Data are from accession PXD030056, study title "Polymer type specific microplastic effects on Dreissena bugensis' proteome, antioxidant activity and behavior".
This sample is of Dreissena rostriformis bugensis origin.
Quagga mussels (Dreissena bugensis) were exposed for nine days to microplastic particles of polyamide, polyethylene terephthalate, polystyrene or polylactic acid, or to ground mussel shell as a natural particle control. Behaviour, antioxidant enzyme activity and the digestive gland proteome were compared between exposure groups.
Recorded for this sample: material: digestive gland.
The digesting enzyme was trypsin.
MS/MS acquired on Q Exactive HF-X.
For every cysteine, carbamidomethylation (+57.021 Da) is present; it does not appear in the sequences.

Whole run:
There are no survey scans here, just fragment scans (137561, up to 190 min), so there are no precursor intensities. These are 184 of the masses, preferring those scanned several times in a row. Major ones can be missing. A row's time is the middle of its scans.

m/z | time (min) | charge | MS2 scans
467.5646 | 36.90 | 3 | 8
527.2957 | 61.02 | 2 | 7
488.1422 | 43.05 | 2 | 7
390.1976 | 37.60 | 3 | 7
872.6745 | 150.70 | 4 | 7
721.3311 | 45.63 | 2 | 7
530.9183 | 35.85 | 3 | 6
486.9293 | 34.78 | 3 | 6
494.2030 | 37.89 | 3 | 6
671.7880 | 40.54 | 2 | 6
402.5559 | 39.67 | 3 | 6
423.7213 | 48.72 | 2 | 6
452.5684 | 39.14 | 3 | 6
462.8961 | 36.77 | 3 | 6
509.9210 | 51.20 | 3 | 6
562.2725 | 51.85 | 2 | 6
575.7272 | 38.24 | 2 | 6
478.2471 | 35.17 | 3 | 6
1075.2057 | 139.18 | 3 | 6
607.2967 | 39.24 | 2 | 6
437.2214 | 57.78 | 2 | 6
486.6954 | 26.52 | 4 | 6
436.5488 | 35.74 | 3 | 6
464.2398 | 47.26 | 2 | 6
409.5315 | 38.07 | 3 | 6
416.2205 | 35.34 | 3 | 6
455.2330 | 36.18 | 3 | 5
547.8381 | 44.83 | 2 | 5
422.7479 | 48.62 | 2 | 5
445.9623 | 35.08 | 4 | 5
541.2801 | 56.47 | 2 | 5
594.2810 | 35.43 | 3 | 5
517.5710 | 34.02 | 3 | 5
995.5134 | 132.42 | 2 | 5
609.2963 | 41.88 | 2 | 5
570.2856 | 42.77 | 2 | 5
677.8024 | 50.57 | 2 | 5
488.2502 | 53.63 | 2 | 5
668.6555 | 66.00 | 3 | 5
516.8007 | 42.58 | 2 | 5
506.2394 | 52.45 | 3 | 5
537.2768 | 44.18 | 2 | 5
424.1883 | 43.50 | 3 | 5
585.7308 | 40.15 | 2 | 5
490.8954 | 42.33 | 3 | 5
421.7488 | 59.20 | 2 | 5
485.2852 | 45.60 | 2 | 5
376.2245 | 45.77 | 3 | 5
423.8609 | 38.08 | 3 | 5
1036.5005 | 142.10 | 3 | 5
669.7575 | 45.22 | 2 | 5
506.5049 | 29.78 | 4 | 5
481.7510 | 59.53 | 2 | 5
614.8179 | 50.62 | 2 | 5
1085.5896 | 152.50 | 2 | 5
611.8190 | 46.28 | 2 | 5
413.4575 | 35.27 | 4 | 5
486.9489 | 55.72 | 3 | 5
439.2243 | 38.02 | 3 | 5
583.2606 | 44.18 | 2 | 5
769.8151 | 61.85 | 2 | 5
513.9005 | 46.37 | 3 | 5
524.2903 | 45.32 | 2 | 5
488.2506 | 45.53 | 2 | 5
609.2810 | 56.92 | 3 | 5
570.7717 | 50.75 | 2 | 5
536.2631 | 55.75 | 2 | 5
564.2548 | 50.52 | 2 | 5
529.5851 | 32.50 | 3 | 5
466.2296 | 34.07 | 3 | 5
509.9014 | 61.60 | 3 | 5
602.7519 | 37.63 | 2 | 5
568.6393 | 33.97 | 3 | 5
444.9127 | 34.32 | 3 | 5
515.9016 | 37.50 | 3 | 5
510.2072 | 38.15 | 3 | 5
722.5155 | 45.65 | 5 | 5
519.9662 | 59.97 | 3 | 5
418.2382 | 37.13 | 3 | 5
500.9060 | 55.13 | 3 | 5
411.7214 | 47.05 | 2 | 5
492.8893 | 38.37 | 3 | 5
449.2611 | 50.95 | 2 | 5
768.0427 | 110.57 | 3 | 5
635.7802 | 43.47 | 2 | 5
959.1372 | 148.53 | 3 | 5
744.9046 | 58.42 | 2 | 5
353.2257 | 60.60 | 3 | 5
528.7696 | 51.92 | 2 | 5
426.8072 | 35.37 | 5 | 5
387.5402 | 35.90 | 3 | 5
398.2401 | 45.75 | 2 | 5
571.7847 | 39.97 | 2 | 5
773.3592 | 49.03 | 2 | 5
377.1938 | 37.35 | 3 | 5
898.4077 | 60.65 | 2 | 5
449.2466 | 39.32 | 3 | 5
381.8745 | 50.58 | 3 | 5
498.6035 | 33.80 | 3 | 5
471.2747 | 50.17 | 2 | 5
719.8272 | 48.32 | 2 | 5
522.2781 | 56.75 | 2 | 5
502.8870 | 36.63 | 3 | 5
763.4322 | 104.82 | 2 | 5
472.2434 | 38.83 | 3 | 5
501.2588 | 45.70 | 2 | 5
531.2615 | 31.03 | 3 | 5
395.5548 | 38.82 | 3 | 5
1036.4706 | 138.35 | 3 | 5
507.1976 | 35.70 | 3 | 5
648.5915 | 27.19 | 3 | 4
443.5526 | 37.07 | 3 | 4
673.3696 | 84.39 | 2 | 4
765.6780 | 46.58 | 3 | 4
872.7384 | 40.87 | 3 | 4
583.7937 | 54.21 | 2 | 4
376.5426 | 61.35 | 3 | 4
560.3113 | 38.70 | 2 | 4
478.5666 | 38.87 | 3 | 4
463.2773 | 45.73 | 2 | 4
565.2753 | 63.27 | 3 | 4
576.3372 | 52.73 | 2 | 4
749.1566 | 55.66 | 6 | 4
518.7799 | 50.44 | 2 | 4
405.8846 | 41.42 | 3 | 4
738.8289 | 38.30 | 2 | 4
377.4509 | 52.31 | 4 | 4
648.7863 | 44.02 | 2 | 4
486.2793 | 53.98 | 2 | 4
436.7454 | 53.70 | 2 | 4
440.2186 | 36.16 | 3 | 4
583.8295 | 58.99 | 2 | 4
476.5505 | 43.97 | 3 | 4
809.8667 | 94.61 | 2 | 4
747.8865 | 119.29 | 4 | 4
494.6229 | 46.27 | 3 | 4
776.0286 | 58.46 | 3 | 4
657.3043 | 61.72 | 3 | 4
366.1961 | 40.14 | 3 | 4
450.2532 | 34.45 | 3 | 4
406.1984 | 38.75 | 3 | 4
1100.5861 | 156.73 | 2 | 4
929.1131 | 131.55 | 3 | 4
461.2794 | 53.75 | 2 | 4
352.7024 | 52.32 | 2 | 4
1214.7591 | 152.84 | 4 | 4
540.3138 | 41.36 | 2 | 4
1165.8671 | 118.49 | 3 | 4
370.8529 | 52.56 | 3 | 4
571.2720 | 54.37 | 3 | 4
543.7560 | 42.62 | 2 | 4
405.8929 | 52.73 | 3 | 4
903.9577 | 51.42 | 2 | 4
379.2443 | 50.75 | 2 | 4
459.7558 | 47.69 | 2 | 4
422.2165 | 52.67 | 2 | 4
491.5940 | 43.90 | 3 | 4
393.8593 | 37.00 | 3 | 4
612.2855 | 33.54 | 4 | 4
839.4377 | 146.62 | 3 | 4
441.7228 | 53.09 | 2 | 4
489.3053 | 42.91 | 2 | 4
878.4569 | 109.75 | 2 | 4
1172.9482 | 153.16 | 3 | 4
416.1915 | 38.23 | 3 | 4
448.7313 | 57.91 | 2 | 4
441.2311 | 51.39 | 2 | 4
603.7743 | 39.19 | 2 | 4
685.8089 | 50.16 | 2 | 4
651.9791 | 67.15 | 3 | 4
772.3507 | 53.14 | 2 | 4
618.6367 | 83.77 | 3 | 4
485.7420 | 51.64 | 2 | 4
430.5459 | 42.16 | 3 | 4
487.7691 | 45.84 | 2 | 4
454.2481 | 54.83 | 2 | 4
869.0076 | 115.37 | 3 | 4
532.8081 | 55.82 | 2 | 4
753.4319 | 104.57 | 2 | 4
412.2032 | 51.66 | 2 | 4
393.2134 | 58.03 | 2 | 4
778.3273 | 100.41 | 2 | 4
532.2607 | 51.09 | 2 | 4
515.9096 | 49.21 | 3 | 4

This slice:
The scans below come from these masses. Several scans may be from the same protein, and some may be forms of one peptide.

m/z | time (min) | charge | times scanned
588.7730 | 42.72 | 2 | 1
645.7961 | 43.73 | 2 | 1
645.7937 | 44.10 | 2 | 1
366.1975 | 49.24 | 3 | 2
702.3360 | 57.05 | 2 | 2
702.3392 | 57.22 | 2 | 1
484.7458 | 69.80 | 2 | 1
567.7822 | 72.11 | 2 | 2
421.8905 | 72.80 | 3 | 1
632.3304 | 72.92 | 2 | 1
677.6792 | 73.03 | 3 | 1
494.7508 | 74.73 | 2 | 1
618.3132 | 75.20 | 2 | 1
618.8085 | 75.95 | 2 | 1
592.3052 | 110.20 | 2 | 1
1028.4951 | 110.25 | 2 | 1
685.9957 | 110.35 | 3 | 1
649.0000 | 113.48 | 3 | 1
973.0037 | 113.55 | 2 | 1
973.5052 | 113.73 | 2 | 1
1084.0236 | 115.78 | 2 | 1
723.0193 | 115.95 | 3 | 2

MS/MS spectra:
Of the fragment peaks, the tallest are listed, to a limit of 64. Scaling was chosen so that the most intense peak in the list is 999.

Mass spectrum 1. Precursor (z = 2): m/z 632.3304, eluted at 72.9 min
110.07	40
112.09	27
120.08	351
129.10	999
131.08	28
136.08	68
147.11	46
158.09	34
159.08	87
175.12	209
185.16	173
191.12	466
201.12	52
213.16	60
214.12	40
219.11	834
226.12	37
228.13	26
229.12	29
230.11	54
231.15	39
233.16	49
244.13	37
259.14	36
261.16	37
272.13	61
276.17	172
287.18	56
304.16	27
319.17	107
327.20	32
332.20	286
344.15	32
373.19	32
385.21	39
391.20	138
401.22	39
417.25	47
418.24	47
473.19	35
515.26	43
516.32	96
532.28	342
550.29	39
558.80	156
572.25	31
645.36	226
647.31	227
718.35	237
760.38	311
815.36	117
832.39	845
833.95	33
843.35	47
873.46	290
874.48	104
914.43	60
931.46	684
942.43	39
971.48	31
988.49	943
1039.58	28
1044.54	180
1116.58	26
Best match: FKDIDEVIER
Match confidence: 99%
Marked peaks: y1 (175.12) | y2 (304.16) | y3 (417.25) | y4 (516.32) | y5 (645.36) | y6 (760.38) | y7 (873.46) | y8 (988.49) | y9 (1116.58) | y9^2 (558.80) | b2 (276.17) | b3 (391.20) | y1-NH3 (158.09) | y9-NH3^2 (550.29) | b2-NH3 (259.14) | b3-H2O (373.19) | int DID (344.15) | int DIDE (473.19) | imm. R-NH3 (112.09) | imm. F (120.08)

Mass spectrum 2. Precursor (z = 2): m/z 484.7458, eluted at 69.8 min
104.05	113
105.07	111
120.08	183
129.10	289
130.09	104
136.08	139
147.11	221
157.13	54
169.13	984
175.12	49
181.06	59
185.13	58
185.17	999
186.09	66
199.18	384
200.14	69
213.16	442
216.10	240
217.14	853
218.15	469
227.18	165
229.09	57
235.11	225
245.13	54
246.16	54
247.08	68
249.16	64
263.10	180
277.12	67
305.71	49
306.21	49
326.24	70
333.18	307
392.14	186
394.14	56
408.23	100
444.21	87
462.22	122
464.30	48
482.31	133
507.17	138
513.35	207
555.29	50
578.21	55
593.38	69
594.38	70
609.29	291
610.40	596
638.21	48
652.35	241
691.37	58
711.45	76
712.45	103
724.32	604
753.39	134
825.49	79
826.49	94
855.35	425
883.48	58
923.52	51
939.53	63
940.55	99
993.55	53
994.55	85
Best match: SQTPFGGFK
Match confidence: 90%
Marked peaks: y1 (147.11) | y4 (408.23) | y5 (555.29) | y6 (652.35) | y7 (753.39) | b2 (216.10) | y1-H2O (129.10) | y1-NH3 (130.09) | imm. F (120.08)
Further peaks fit a co-eluting peptide: LVIIANNTPPLRK [z=3] - b2 (213.16) | b3 (326.24) | y4 (513.35) | y5 (610.40) | y6 (711.45) | y7 (825.49) | y8 (939.53)

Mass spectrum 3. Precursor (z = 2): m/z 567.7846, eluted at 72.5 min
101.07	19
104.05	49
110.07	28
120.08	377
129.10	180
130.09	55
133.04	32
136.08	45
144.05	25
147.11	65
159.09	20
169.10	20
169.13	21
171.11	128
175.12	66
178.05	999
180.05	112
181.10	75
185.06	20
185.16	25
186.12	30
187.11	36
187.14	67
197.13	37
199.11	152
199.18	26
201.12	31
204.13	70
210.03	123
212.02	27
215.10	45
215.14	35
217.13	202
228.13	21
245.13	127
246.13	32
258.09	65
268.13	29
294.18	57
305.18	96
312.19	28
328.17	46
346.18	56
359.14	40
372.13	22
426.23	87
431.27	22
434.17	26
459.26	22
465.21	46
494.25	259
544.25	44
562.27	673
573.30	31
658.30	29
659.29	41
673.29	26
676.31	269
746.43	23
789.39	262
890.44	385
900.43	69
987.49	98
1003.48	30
Best match: FPTLNPCTGK
Match confidence: 99%
Marked peaks: y1 (147.11) | y2 (204.13) | y3 (305.18) | y4 (465.21) | y5 (562.27) | y6 (676.31) | y7 (789.39) | y8 (890.44) | y9 (987.49) | y9^2 (494.25) | b2 (245.13) | b3 (346.18) | b4 (459.26) | b5 (573.30) | y1-H2O (129.10) | y1-NH3 (130.09) | y2-H2O (186.12) | y2-NH3 (187.11) | y5-H2O (544.25) | y6-H2O (658.30) | y6-NH3 (659.29) | b3-H2O (328.17) | a2 (217.13) | a4 (431.27) | int PT-CO (171.11) | int PT-H2O (181.10) | int TL-CO (187.14) | int TL-H2O (197.13) | int PT (199.11) | int TL (215.14) | int LN (228.13) | int PC (258.09) | int PTL-H2O (294.18) | int PTL (312.19) | int PCT (359.14) | int NPC (372.13) | int PTLN (426.23) | imm. F (120.08) | imm. C(cam) (133.04)

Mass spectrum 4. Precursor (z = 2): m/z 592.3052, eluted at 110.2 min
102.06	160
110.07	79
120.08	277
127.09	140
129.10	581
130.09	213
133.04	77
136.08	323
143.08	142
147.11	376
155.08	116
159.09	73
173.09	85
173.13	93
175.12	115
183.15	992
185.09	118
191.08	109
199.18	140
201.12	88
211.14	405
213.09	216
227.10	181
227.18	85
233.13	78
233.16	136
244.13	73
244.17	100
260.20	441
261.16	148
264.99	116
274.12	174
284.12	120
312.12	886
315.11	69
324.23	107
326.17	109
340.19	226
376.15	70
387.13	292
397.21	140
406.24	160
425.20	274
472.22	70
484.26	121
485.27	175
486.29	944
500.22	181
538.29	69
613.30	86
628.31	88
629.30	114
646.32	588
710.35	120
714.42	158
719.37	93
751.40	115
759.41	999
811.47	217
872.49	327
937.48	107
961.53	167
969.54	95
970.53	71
Best match: [Acetyl]-GDPILCPEIK
Match confidence: 99%
Marked peaks: y1 (147.11) | y2 (260.20) | y4 (486.29) | y5 (646.32) | y6 (759.41) | y7 (872.49) | y8 (969.54) | y8^2 (485.27) | b3 (312.12) | b4 (425.20) | b5 (538.29) | y1-H2O (129.10) | y1-NH3 (130.09) | y5-H2O (628.31) | y5-NH3 (629.30) | a3 (284.12) | a4 (397.21) | int PI-CO (183.15) | int DP-CO (185.09) | int IL-CO (199.18) | int PI (211.14) | int DP (213.09) | int PE (227.10) | int IL (227.18) | int LC (274.12) | int PIL (324.23) | int DPI (326.17) | int PEI (340.19) | int CPE (387.13) | int PILC (484.26) | int LCPE (500.22) | int PILCPE (710.35) | imm. E (102.06) | imm. C(cam) (133.04)

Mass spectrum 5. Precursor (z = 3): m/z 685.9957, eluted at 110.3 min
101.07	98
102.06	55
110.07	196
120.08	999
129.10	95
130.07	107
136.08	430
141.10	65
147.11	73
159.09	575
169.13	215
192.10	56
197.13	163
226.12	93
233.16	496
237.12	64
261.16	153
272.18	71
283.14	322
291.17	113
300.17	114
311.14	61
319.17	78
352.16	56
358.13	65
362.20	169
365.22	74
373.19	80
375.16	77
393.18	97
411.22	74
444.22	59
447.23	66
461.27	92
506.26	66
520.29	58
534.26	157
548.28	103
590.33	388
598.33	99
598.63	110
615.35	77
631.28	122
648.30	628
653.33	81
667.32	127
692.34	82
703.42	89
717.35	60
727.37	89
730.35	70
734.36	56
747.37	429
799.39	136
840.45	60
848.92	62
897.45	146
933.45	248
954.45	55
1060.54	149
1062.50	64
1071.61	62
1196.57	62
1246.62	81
Best match: YTQLFINNEWVNSQSGR
Match confidence: 90%
Marked peaks: y3 (319.17) | y4 (447.23) | y5 (534.26) | y6 (648.30) | y7 (747.37) | y8 (933.45) | b3 (393.18) | b4 (506.26) | b5 (653.33) | y6-NH3 (631.28) | y7-NH3 (730.35) | b3-H2O (375.16) | a2 (237.12) | int LF-CO (233.16) | int LF (261.16) | int NNE (358.13) | imm. Q (101.07) | imm. E (102.06) | imm. F (120.08) | imm. Y (136.08) | imm. W (159.09)

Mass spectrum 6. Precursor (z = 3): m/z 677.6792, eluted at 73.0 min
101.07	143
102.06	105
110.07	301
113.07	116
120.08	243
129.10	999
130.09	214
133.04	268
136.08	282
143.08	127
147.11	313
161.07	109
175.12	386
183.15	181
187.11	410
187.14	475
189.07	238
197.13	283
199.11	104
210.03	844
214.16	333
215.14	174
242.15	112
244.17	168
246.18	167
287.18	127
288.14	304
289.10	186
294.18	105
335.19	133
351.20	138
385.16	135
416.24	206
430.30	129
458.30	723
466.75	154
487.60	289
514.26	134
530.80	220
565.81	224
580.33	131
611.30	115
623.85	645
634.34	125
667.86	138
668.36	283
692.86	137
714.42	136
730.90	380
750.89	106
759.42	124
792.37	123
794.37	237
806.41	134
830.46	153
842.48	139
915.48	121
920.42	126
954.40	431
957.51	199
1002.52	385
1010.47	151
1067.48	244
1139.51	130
Best match: EICQVQEADKADVDLAVK
Match confidence: 90%
Marked peaks: y1 (147.11) | y2 (246.18) | y4 (430.30) | y7 (759.42) | y8 (830.46) | y14^2 (750.89) | y1-H2O (129.10) | y1-NH3 (130.09) | y13-NH3^2 (692.86) | y15-NH3^2 (806.41) | b3-H2O (385.16) | a1 (102.06) | a2 (215.14) | imm. Q (101.07) | imm. C(cam) (133.04)

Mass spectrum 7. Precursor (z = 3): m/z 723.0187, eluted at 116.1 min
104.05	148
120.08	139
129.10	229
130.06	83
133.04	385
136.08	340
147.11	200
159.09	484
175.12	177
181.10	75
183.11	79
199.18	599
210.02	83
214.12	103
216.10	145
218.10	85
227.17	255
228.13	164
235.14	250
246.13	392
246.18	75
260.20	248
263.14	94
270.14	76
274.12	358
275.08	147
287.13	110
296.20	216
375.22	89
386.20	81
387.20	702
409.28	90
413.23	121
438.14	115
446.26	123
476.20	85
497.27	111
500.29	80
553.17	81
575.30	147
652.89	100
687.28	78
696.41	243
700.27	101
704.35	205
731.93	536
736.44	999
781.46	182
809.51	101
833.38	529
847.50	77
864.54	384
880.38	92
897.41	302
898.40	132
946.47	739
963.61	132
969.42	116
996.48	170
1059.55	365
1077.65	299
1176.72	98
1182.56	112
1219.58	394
Best match: ISQNLDAGSVWVNCYDVVK
Match confidence: 90%
Marked peaks: y1 (147.11) | y2 (246.18) | y7 (897.41) | y8 (996.48) | y9 (1182.56) | y1-H2O (129.10) | y7-NH3 (880.38) | y12-H2O^2 (704.35) | b2-H2O (183.11) | imm. C(cam) (133.04) | imm. Y (136.08) | imm. W (159.09)

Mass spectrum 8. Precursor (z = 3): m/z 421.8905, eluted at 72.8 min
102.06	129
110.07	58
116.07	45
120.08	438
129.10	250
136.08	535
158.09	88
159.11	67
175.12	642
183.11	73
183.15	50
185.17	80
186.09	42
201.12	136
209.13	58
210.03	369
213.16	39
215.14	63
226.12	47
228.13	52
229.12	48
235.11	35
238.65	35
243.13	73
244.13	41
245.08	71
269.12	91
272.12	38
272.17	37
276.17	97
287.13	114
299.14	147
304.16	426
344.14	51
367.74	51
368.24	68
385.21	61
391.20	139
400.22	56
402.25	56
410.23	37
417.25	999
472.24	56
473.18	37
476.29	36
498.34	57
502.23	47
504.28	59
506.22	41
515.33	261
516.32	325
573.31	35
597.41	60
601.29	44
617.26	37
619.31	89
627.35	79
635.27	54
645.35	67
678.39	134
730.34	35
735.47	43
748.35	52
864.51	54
The same neutral mass as scan 1, at another charge and at about the same time. The peaks in common include scan 1's b2, b3, y1, y2, y3, y4 and y5.
Best match: FKDIDEVIER
Match confidence: 98%
Marked peaks: y1 (175.12) | y2 (304.16) | y3 (417.25) | y3^2 (209.13) | y4 (516.32) | y5 (645.35) | b2 (276.17) | b3 (391.20) | b4 (504.28) | b5 (619.31) | b6 (748.35) | y1-NH3 (158.09) | y2-NH3 (287.13) | y3-NH3 (400.22) | y5-H2O (627.35) | b4-NH3^2 (244.13) | b6-H2O (730.34) | b8-NH3^2 (472.24) | int VI-CO (185.17) | int DI-CO (201.12) | int VI (213.16) | int IE-CO (215.14) | int DI (229.12) | int IE (243.13) | int DE (245.08) | int DID (344.14) | imm. E (102.06) | imm. F (120.08)

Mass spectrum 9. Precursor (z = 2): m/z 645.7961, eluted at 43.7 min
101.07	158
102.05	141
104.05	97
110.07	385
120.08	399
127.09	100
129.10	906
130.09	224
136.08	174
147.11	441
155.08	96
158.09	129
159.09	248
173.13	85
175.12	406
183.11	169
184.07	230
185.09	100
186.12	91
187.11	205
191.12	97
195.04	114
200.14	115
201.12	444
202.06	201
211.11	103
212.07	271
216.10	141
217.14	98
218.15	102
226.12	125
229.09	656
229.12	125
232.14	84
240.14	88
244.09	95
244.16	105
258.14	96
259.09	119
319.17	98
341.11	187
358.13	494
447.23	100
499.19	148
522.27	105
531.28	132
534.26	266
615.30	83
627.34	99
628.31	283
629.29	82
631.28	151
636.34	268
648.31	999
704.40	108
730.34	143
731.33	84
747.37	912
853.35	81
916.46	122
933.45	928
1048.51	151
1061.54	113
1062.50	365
Compared with scan 5, this peptide measures about 765.39 Da lighter. The peaks in common include that scan's y3, y4, y5, y6, y7 and y8.
Best match: NNEWVNSQSGR
Match confidence: 99%
Marked peaks: y1 (175.12) | y2 (232.14) | y3 (319.17) | y4 (447.23) | y5 (534.26) | y6 (648.31) | y7 (747.37) | y8 (933.45) | y9 (1062.50) | b2 (229.09) | b3 (358.13) | y1-NH3 (158.09) | y6-NH3 (631.28) | y7-NH3 (730.34) | b2-NH3 (212.07) | b3-NH3 (341.11) | int SQ (216.10) | int NE (244.09) | imm. Q (101.07) | imm. E (102.05) | imm. W (159.09)

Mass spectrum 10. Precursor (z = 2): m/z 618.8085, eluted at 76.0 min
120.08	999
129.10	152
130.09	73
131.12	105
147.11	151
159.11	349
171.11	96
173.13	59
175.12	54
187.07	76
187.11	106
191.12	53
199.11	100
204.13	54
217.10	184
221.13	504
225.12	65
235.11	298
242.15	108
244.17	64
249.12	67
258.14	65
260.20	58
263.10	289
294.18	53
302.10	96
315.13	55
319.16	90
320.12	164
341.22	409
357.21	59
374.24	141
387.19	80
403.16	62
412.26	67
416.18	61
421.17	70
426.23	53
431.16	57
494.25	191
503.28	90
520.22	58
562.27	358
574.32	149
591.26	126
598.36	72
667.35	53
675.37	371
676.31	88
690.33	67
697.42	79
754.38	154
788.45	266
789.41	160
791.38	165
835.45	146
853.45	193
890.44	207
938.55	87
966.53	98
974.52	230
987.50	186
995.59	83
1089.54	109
Best match: TFPTLNPCTGK with an M+1 precursor
Match confidence: 99%
Marked peaks: y1 (147.11) | y2 (204.13) | y5 (562.27) | y6 (676.31) | y8 (890.44) | y9 (987.50) | y9^2 (494.25) | b2 (249.12) | y1-H2O (129.10) | y1-NH3 (130.09) | y2-NH3 (187.11) | b7-NH3 (754.38) | a2 (221.13) | int PTLN (426.23) | imm. F (120.08)

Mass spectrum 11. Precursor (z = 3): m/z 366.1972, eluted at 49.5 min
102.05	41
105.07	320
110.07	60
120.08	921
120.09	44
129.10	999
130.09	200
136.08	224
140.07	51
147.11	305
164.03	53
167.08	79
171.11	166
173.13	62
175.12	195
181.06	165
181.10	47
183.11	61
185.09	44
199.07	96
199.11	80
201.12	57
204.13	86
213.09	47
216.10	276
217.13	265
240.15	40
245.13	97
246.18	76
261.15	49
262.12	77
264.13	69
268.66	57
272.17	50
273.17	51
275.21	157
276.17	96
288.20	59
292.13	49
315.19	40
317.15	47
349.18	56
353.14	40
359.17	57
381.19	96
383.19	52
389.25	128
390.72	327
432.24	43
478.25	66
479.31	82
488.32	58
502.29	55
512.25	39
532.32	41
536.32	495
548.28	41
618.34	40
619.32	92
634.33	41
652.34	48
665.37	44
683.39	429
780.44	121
Against scan 2, this peptide measures about 128.09 Da heavier. The peaks in common include scan 2's b2 and y1. Shifted by that mass: that scan's y4 to 536.32 (y5 here), y5 to 683.39 (y6 here), y6 to 780.44 (y7 here).
Best match: SQTPFGGFKK
Match confidence: 99%
Marked peaks: y1 (147.11) | y2 (275.21) | y4^2 (240.15) | y5 (536.32) | y5^2 (268.66) | y6 (683.39) | y7 (780.44) | y7^2 (390.72) | b2 (216.10) | b3 (317.15) | y1-H2O (129.10) | y1-NH3 (130.09) | y8-H2O^2 (432.24) | b2-NH3 (199.07) | int TP-CO (171.11) | int TP-H2O (181.10) | int TP (199.11) | int PF-CO (217.13) | int PF (245.13) | int FGG (262.12) | int FK (276.17) | int PFGG (359.17) | int PFGGFK (634.33) | imm. F (120.08)

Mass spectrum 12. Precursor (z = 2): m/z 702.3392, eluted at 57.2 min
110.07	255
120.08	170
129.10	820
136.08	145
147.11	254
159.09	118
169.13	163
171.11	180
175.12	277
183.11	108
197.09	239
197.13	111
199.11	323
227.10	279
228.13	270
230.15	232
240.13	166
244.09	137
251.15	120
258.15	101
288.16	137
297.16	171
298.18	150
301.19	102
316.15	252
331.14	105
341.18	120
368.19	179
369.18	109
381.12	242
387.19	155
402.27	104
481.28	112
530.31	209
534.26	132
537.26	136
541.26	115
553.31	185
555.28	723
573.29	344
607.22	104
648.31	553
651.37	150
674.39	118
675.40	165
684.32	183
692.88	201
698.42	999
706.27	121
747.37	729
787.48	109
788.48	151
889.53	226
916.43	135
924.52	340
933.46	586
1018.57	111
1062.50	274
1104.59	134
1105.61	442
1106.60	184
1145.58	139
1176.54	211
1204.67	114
Compared with scan 9, the neutral mass is about 113.09 Da heavier. Shared peaks include scan 9's y1, y5, y6, y7, y8 and y9.
Best match: INNEWVNSQSGR
Match confidence: 99%
Marked peaks: y1 (175.12) | y5 (534.26) | y6 (648.31) | y7 (747.37) | y8 (933.46) | y9 (1062.50) | y10 (1176.54) | b2 (228.13) | y8-NH3 (916.43) | imm. W (159.09)

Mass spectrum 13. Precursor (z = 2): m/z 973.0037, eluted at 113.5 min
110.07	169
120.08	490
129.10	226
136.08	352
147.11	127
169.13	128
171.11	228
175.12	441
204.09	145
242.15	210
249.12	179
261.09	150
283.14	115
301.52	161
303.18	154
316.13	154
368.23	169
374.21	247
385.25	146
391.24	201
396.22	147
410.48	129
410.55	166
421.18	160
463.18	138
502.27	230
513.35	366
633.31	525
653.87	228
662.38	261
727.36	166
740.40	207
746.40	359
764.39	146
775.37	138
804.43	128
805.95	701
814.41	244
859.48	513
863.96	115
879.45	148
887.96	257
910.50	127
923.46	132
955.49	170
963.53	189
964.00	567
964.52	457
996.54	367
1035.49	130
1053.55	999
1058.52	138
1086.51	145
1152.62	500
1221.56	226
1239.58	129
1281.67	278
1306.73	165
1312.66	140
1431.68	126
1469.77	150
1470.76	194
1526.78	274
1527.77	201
Best match: VAFTGSTEVGHLIMQAAGR
Match confidence: 99%
Marked peaks: y1 (175.12) | y3 (303.18) | y4 (374.21) | y5 (502.27) | y6 (633.31) | y7 (746.40) | y8 (859.48) | y9 (996.54) | y10 (1053.55) | y11 (1152.62) | y12 (1281.67) | y14 (1469.77) | y15 (1526.78) | y16^2 (814.41) | y17^2 (887.96) | y18^2 (923.46) | b2 (171.11) | b11 (1086.51) | y17-NH3^2 (879.45) | b8-H2O (775.37) | a11 (1058.52) | precursor-H2O^2 (964.00) | int FT (249.12) | imm. H (110.07) | imm. F (120.08) | y14 M+1 (1470.76)

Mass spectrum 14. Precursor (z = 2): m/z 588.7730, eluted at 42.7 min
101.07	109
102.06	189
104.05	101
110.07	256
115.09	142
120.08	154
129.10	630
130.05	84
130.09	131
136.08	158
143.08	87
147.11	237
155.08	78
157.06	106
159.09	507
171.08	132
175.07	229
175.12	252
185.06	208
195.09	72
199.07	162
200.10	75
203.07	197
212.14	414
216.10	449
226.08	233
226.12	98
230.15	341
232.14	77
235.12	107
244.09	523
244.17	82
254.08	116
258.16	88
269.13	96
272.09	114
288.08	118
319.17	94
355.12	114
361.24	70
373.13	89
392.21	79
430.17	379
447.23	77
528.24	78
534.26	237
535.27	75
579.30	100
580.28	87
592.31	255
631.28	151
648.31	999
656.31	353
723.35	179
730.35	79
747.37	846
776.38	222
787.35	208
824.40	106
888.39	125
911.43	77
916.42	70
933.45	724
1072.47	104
Compared with scan 9, the neutral mass is about 114.05 Da lighter. Shared peaks include that scan's y1, y2, y3, y4, y5, y6, y7 and y8. Shifted by that mass: that scan's b3 to 244.09 (b2 here).
Best match: NEWVNSQSGR
Match confidence: 99%
Marked peaks: y1 (175.12) | y2 (232.14) | y3 (319.17) | y4 (447.23) | y5 (534.26) | y6 (648.31) | y7 (747.37) | y8 (933.45) | b2 (244.09) | b3 (430.17) | y6-NH3 (631.28) | y7-NH3 (730.35) | y8-NH3 (916.42) | b2-H2O (226.08) | a2 (216.10) | imm. Q (101.07) | imm. E (102.06) | imm. W (159.09)

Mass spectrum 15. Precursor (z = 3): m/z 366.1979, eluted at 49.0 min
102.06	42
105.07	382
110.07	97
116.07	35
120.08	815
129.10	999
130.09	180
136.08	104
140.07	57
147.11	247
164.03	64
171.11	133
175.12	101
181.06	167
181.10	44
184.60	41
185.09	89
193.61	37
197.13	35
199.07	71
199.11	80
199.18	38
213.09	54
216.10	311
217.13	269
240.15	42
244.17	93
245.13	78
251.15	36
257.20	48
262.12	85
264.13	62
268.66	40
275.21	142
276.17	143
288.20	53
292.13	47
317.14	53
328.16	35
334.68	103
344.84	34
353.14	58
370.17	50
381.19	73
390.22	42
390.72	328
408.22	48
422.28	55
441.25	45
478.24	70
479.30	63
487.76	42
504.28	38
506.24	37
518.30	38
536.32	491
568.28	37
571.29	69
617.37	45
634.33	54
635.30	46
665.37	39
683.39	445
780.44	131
The same precursor as scan 11. The peaks in common include scan 11's y1, y2, y4^2, y5, y5^2, y6, y7 and y7^2.
Best match: SQTPFGGFKK
Match confidence: 99%
Marked peaks: y1 (147.11) | y2 (275.21) | y3 (422.28) | y4 (479.30) | y4^2 (240.15) | y5 (536.32) | y5^2 (268.66) | y6 (683.39) | y7 (780.44) | y7^2 (390.72) | y8^2 (441.25) | b2 (216.10) | b3 (317.14) | y1-H2O (129.10) | y1-NH3 (130.09) | y2-H2O (257.20) | b2-NH3 (199.07) | int TP-CO (171.11) | int TP-H2O (181.10) | int TP (199.11) | int PF-CO (217.13) | int PF (245.13) | int FGG (262.12) | int FK (276.17) | int GGFK (390.22) | int PFGGF (506.24) | int PFGGFK (634.33) | imm. F (120.08)

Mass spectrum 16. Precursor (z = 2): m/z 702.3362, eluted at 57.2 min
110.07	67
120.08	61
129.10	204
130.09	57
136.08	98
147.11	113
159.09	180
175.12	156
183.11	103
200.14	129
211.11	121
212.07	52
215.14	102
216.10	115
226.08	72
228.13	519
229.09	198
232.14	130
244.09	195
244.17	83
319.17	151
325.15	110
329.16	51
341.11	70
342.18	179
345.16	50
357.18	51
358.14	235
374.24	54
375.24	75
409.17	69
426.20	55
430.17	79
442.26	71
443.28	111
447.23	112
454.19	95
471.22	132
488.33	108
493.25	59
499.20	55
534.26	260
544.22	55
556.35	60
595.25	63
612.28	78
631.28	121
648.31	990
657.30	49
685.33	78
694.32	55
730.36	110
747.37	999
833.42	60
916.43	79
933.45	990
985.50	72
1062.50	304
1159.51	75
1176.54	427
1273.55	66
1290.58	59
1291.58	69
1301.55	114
The same precursor as scan 12 and at about the same time. Recurring here: scan 12's b2, y1, y5, y6, y7, y8, y9 and y10.
Best match: INNEWVNSQSGR
Match confidence: 99%
Marked peaks: y1 (175.12) | y2 (232.14) | y3 (319.17) | y4 (447.23) | y5 (534.26) | y6 (648.31) | y7 (747.37) | y8 (933.45) | y9 (1062.50) | y10 (1176.54) | y11 (1290.58) | b2 (228.13) | b3 (342.18) | b4 (471.22) | b5 (657.30) | y6-NH3 (631.28) | y8-NH3 (916.43) | y10-NH3 (1159.51) | y11-NH3 (1273.55) | b2-NH3 (211.11) | b3-NH3 (325.15) | b4-NH3 (454.19) | a2 (200.14) | int SQ (216.10) | int NE-H2O (226.08) | int NN (229.09) | int NE (244.09) | int NNE (358.14) | int NEW (430.17) | int NNEW (544.22) | imm. W (159.09) | y11 M+1 (1291.58)

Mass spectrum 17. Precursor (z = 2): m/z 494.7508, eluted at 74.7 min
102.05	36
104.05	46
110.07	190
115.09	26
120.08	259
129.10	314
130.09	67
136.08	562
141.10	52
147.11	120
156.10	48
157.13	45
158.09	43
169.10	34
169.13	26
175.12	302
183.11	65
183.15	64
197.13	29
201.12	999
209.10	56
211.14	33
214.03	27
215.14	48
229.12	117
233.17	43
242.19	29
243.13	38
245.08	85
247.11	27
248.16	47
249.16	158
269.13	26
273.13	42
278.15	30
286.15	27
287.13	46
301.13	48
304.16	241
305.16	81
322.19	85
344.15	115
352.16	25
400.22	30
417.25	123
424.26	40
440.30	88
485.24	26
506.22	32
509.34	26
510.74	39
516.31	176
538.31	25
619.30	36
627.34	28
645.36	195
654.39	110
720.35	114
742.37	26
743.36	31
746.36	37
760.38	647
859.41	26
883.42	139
Against scan 1, the neutral mass is about 275.16 Da lighter. The peaks in common include that scan's y1, y2, y3, y4, y5 and y6.
Best match: DIDEVIER
Match confidence: 99%
Marked peaks: y1 (175.12) | y2 (304.16) | y3 (417.25) | y4 (516.31) | y5 (645.36) | y6 (760.38) | b2 (229.12) | b3 (344.15) | y1-NH3 (158.09) | y2-H2O (286.15) | y2-NH3 (287.13) | y3-NH3 (400.22) | y5-H2O (627.34) | y6-H2O (742.37) | y6-NH3 (743.36) | a2 (201.12) | int IE-CO (215.14) | int IE (243.13) | int DE (245.08) | imm. E (102.05)

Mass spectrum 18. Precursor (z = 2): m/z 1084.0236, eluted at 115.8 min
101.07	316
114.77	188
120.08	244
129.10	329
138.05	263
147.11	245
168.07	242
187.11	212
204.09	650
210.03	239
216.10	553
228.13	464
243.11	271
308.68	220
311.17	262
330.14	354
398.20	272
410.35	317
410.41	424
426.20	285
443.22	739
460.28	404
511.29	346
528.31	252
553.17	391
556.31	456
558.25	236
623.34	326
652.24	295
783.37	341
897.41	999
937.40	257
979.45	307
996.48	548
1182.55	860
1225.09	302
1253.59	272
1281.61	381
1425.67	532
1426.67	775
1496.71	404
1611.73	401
Same neutral mass as scan 7, in a different charge state and at about the same time. Shared peaks include scan 7's y1, y7, y8 and y9.
Best match: ISQNLDAGSVWVNCYDVVK
Match confidence: 99%
Marked peaks: y1 (147.11) | y4 (460.28) | y5 (623.34) | y6 (783.37) | y7 (897.41) | y8 (996.48) | y9 (1182.55) | y10 (1281.61) | y12 (1425.67) | y13 (1496.71) | y14 (1611.73) | b4 (443.22) | b5 (556.31) | y1-H2O (129.10) | y8-NH3 (979.45) | b3-H2O (311.17) | b4-NH3 (426.20) | a5 (528.31) | int SV (187.11) | int SQ (216.10) | int NL (228.13) | int QN (243.11) | int SQN (330.14) | int NCYD (553.17) | imm. Q (101.07) | y12 M+1 (1426.67)

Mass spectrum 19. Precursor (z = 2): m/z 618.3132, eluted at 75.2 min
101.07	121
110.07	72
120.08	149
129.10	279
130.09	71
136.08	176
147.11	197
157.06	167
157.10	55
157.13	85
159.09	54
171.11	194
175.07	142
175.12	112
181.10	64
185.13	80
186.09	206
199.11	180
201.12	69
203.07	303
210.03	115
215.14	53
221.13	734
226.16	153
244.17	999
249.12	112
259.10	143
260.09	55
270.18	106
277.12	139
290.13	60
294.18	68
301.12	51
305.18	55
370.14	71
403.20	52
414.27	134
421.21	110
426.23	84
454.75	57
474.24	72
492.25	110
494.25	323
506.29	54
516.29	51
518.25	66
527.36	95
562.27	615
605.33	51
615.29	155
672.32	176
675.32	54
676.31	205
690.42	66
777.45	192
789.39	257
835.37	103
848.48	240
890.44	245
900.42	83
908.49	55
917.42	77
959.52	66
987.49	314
Against scan 3, the neutral mass is about 101.06 Da heavier. Shared peaks include scan 3's y1, y3, y5, y6, y7, y8, y9 and y9^2.
Best match: TFPTLNPCTGK
Match confidence: 90%
Marked peaks: y1 (147.11) | y3 (305.18) | y5 (562.27) | y6 (676.31) | y7 (789.39) | y8 (890.44) | y9 (987.49) | y9^2 (494.25) | b2 (249.12) | y1-H2O (129.10) | y1-NH3 (130.09) | a2 (221.13) | int PTLN (426.23) | imm. F (120.08)
Further peaks fit a co-eluting peptide: GVLMYGPPGCGK [z=2] - b2 (157.10) | b3 (270.18) | y6 (615.29) | y7 (672.32) | y8 (835.37)

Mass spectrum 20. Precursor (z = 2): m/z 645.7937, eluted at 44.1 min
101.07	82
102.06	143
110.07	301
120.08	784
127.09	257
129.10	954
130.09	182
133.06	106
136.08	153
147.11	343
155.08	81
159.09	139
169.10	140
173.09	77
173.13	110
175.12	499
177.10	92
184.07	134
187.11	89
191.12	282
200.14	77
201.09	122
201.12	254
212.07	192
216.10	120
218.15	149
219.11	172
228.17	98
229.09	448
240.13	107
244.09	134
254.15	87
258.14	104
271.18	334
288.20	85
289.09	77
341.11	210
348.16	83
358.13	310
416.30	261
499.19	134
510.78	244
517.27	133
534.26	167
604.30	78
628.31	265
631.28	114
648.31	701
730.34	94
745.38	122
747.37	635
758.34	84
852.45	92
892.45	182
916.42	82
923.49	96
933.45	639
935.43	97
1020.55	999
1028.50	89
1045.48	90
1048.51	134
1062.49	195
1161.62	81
Same precursor as scan 9 and at about the same time. Recurring here: that scan's b2, b3, y1, y5, y6, y7, y8 and y9.
Best match: NNEWVNSQSGR
Match confidence: 99%
Marked peaks: y1 (175.12) | y5 (534.26) | y6 (648.31) | y7 (747.37) | y8 (933.45) | y9 (1062.49) | b2 (229.09) | b3 (358.13) | y6-NH3 (631.28) | y7-NH3 (730.34) | y8-NH3 (916.42) | y9-NH3 (1045.48) | b2-NH3 (212.07) | b3-NH3 (341.11) | imm. Q (101.07) | imm. E (102.06) | imm. W (159.09)

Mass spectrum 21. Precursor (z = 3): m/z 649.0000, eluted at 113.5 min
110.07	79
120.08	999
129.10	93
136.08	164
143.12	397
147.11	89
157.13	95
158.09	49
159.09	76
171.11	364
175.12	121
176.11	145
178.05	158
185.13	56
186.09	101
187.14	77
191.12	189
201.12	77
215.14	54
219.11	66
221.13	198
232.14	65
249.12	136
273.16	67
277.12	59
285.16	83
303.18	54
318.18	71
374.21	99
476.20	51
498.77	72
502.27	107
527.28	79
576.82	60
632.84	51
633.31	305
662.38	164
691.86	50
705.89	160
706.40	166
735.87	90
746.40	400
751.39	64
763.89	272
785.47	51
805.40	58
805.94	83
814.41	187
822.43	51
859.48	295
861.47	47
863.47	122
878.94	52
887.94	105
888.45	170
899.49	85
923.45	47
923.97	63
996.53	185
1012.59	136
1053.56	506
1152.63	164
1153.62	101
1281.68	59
The same neutral mass as scan 13, at another charge and at about the same time. Shared peaks include scan 13's y6, y7, y8, y10, y11, y12, y16^2 and y17^2.
Best match: VAFTGSTEVGHLIMQAAGR
Match confidence: 99%
Marked peaks: y1 (175.12) | y2 (232.14) | y3 (303.18) | y4 (374.21) | y5 (502.27) | y6 (633.31) | y7 (746.40) | y8 (859.48) | y9^2 (498.77) | y10 (1053.56) | y10^2 (527.28) | y11 (1152.63) | y11^2 (576.82) | y12 (1281.68) | y13^2 (691.86) | y15^2 (763.89) | y16^2 (814.41) | y17^2 (887.94) | b2 (171.11) | b3 (318.18) | y1-NH3 (158.09) | y16-H2O^2 (805.40) | y17-H2O^2 (878.94) | a2 (143.12) | int AF-CO (191.12) | int AF (219.11) | int FT-CO (221.13) | int FT (249.12) | imm. H (110.07) | imm. F (120.08) | y17^2 M+1 (888.45)

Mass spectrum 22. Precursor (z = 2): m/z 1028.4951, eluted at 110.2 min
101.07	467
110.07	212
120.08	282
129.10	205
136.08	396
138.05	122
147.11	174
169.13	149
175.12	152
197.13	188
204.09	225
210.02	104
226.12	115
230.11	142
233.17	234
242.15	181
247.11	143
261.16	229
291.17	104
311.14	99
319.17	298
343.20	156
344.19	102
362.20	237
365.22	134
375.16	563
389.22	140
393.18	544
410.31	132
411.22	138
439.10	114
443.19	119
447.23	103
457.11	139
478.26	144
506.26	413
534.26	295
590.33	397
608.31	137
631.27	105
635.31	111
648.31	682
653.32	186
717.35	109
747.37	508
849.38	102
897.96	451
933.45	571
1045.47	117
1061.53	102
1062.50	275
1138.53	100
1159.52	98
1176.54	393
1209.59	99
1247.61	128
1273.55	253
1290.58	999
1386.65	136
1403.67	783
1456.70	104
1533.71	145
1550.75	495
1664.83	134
The same neutral mass as scan 5, at another charge and at about the same time. Shared peaks include scan 5's b4, b5, y3, y4, y5, y6, y7 and y8.
Best match: YTQLFINNEWVNSQSGR
Match confidence: 99%
Marked peaks: y1 (175.12) | y3 (319.17) | y4 (447.23) | y5 (534.26) | y6 (648.31) | y7 (747.37) | y8 (933.45) | y9 (1062.50) | y10 (1176.54) | y11 (1290.58) | y12 (1403.67) | b3 (393.18) | b4 (506.26) | b5 (653.32) | y9-NH3 (1045.47) | y11-NH3 (1273.55) | y13-NH3 (1533.71) | b2-H2O (247.11) | b3-H2O (375.16) | b5-H2O (635.31) | a4 (478.26) | int TQ (230.11) | int LF-CO (233.17) | int QL (242.15) | int LF (261.16) | int TQL (343.20) | int QLF (389.22) | imm. Q (101.07) | imm. F (120.08) | imm. Y (136.08)

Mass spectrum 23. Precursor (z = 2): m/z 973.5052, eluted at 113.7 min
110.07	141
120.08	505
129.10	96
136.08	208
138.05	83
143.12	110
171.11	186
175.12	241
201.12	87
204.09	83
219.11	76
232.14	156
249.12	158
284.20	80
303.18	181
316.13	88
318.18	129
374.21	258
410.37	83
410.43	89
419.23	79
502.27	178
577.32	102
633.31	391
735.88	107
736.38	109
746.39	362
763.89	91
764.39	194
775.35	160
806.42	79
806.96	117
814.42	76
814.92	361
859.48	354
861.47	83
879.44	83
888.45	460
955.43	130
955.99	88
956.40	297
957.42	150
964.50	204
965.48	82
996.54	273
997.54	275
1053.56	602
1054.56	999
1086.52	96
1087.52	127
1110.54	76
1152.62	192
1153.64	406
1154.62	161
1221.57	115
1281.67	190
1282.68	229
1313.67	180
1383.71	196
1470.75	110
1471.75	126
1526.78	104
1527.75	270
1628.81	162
Best match: VAFTGSTEVGHLIMQAAGR with an M+1 precursor
Match confidence: 99%
Marked peaks: y1 (175.12) | y2 (232.14) | y3 (303.18) | y4 (374.21) | y5 (502.27) | y6 (633.31) | y7 (746.39) | y8 (859.48) | y9 (996.54) | y10 (1053.56) | y11 (1152.62) | y12 (1281.67) | y15 (1526.78) | y15^2 (763.89) | y16^2 (814.42) | b2 (171.11) | b3 (318.18) | b4 (419.23) | b11 (1086.52) | y17-NH3^2 (879.44) | b8-H2O (775.35) | a2 (143.12) | precursor-NH3^2 (964.50) | int AF (219.11) | int FT (249.12) | imm. H (110.07) | imm. F (120.08) | y15^2 M+1 (764.39) | y16^2 M+1 (814.92) | y9 M+1 (997.54) | y10 M+1 (1054.56) | b11 M+1 (1087.52) | y12 M+1 (1282.68)

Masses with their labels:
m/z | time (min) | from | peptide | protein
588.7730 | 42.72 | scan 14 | NEWVNSQSGR | Omega-crystallin (A0A9D4G6D6)
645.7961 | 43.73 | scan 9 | NNEWVNSQSGR | Omega-crystallin (A0A9D4G6D6)
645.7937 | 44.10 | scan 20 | NNEWVNSQSGR | Omega-crystallin (A0A9D4G6D6)
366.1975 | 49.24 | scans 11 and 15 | SQTPFGGFKK | a variant or close relative of Omega-crystallin (A0A9D4G6D6)
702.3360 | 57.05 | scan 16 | INNEWVNSQSGR | Omega-crystallin (A0A9D4G6D6)
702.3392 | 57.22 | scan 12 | INNEWVNSQSGR | Omega-crystallin (A0A9D4G6D6)
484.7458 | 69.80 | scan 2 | SQTPFGGFK | a variant or close relative of Omega-crystallin (A0A9D4G6D6)
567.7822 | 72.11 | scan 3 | FPTLNPCTGK | Omega-crystallin (A0A9D4G6D6)
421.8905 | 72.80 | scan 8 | FKDIDEVIER | a variant or close relative of Omega-crystallin (A0A9D4G6D6)
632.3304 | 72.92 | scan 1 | FKDIDEVIER | a variant or close relative of Omega-crystallin (A0A9D4G6D6)
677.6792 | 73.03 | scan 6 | EICQVQEADKADVDLAVK | Omega-crystallin (A0A9D4G6D6)
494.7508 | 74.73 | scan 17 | DIDEVIER | a variant or close relative of Omega-crystallin (A0A9D4G6D6)
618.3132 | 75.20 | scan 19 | TFPTLNPCTGK | Omega-crystallin (A0A9D4G6D6)
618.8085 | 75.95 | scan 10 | TFPTLNPCTGK with an M+1 precursor | Omega-crystallin (A0A9D4G6D6)
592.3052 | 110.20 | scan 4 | [Acetyl]-GDPILCPEIK | a variant or close relative of Omega-crystallin (A0A9D4G6D6)
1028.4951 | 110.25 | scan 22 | YTQLFINNEWVNSQSGR | Omega-crystallin (A0A9D4G6D6)
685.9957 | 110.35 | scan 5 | YTQLFINNEWVNSQSGR | Omega-crystallin (A0A9D4G6D6)
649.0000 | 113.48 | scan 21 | VAFTGSTEVGHLIMQAAGR | a variant or close relative of Omega-crystallin (A0A9D4G6D6)
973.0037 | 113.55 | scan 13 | VAFTGSTEVGHLIMQAAGR | a variant or close relative of Omega-crystallin (A0A9D4G6D6)
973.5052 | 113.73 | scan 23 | VAFTGSTEVGHLIMQAAGR with an M+1 precursor | a variant or close relative of Omega-crystallin (A0A9D4G6D6)
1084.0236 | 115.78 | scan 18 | ISQNLDAGSVWVNCYDVVK | a variant or close relative of Omega-crystallin (A0A9D4G6D6)
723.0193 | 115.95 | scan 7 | ISQNLDAGSVWVNCYDVVK | a variant or close relative of Omega-crystallin (A0A9D4G6D6)

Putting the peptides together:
- Scans 1, 2, 3, 4, 5, 6, 7, 8, 9, 10, 11, 12, 13, 14, 15, 16, 17, 18, 19, 20, 21, 22 and 23: 14 peptides of Omega-crystallin (DPMN_137936, A0A9D4G6D6, Dreissena polymorpha) or of its close relatives.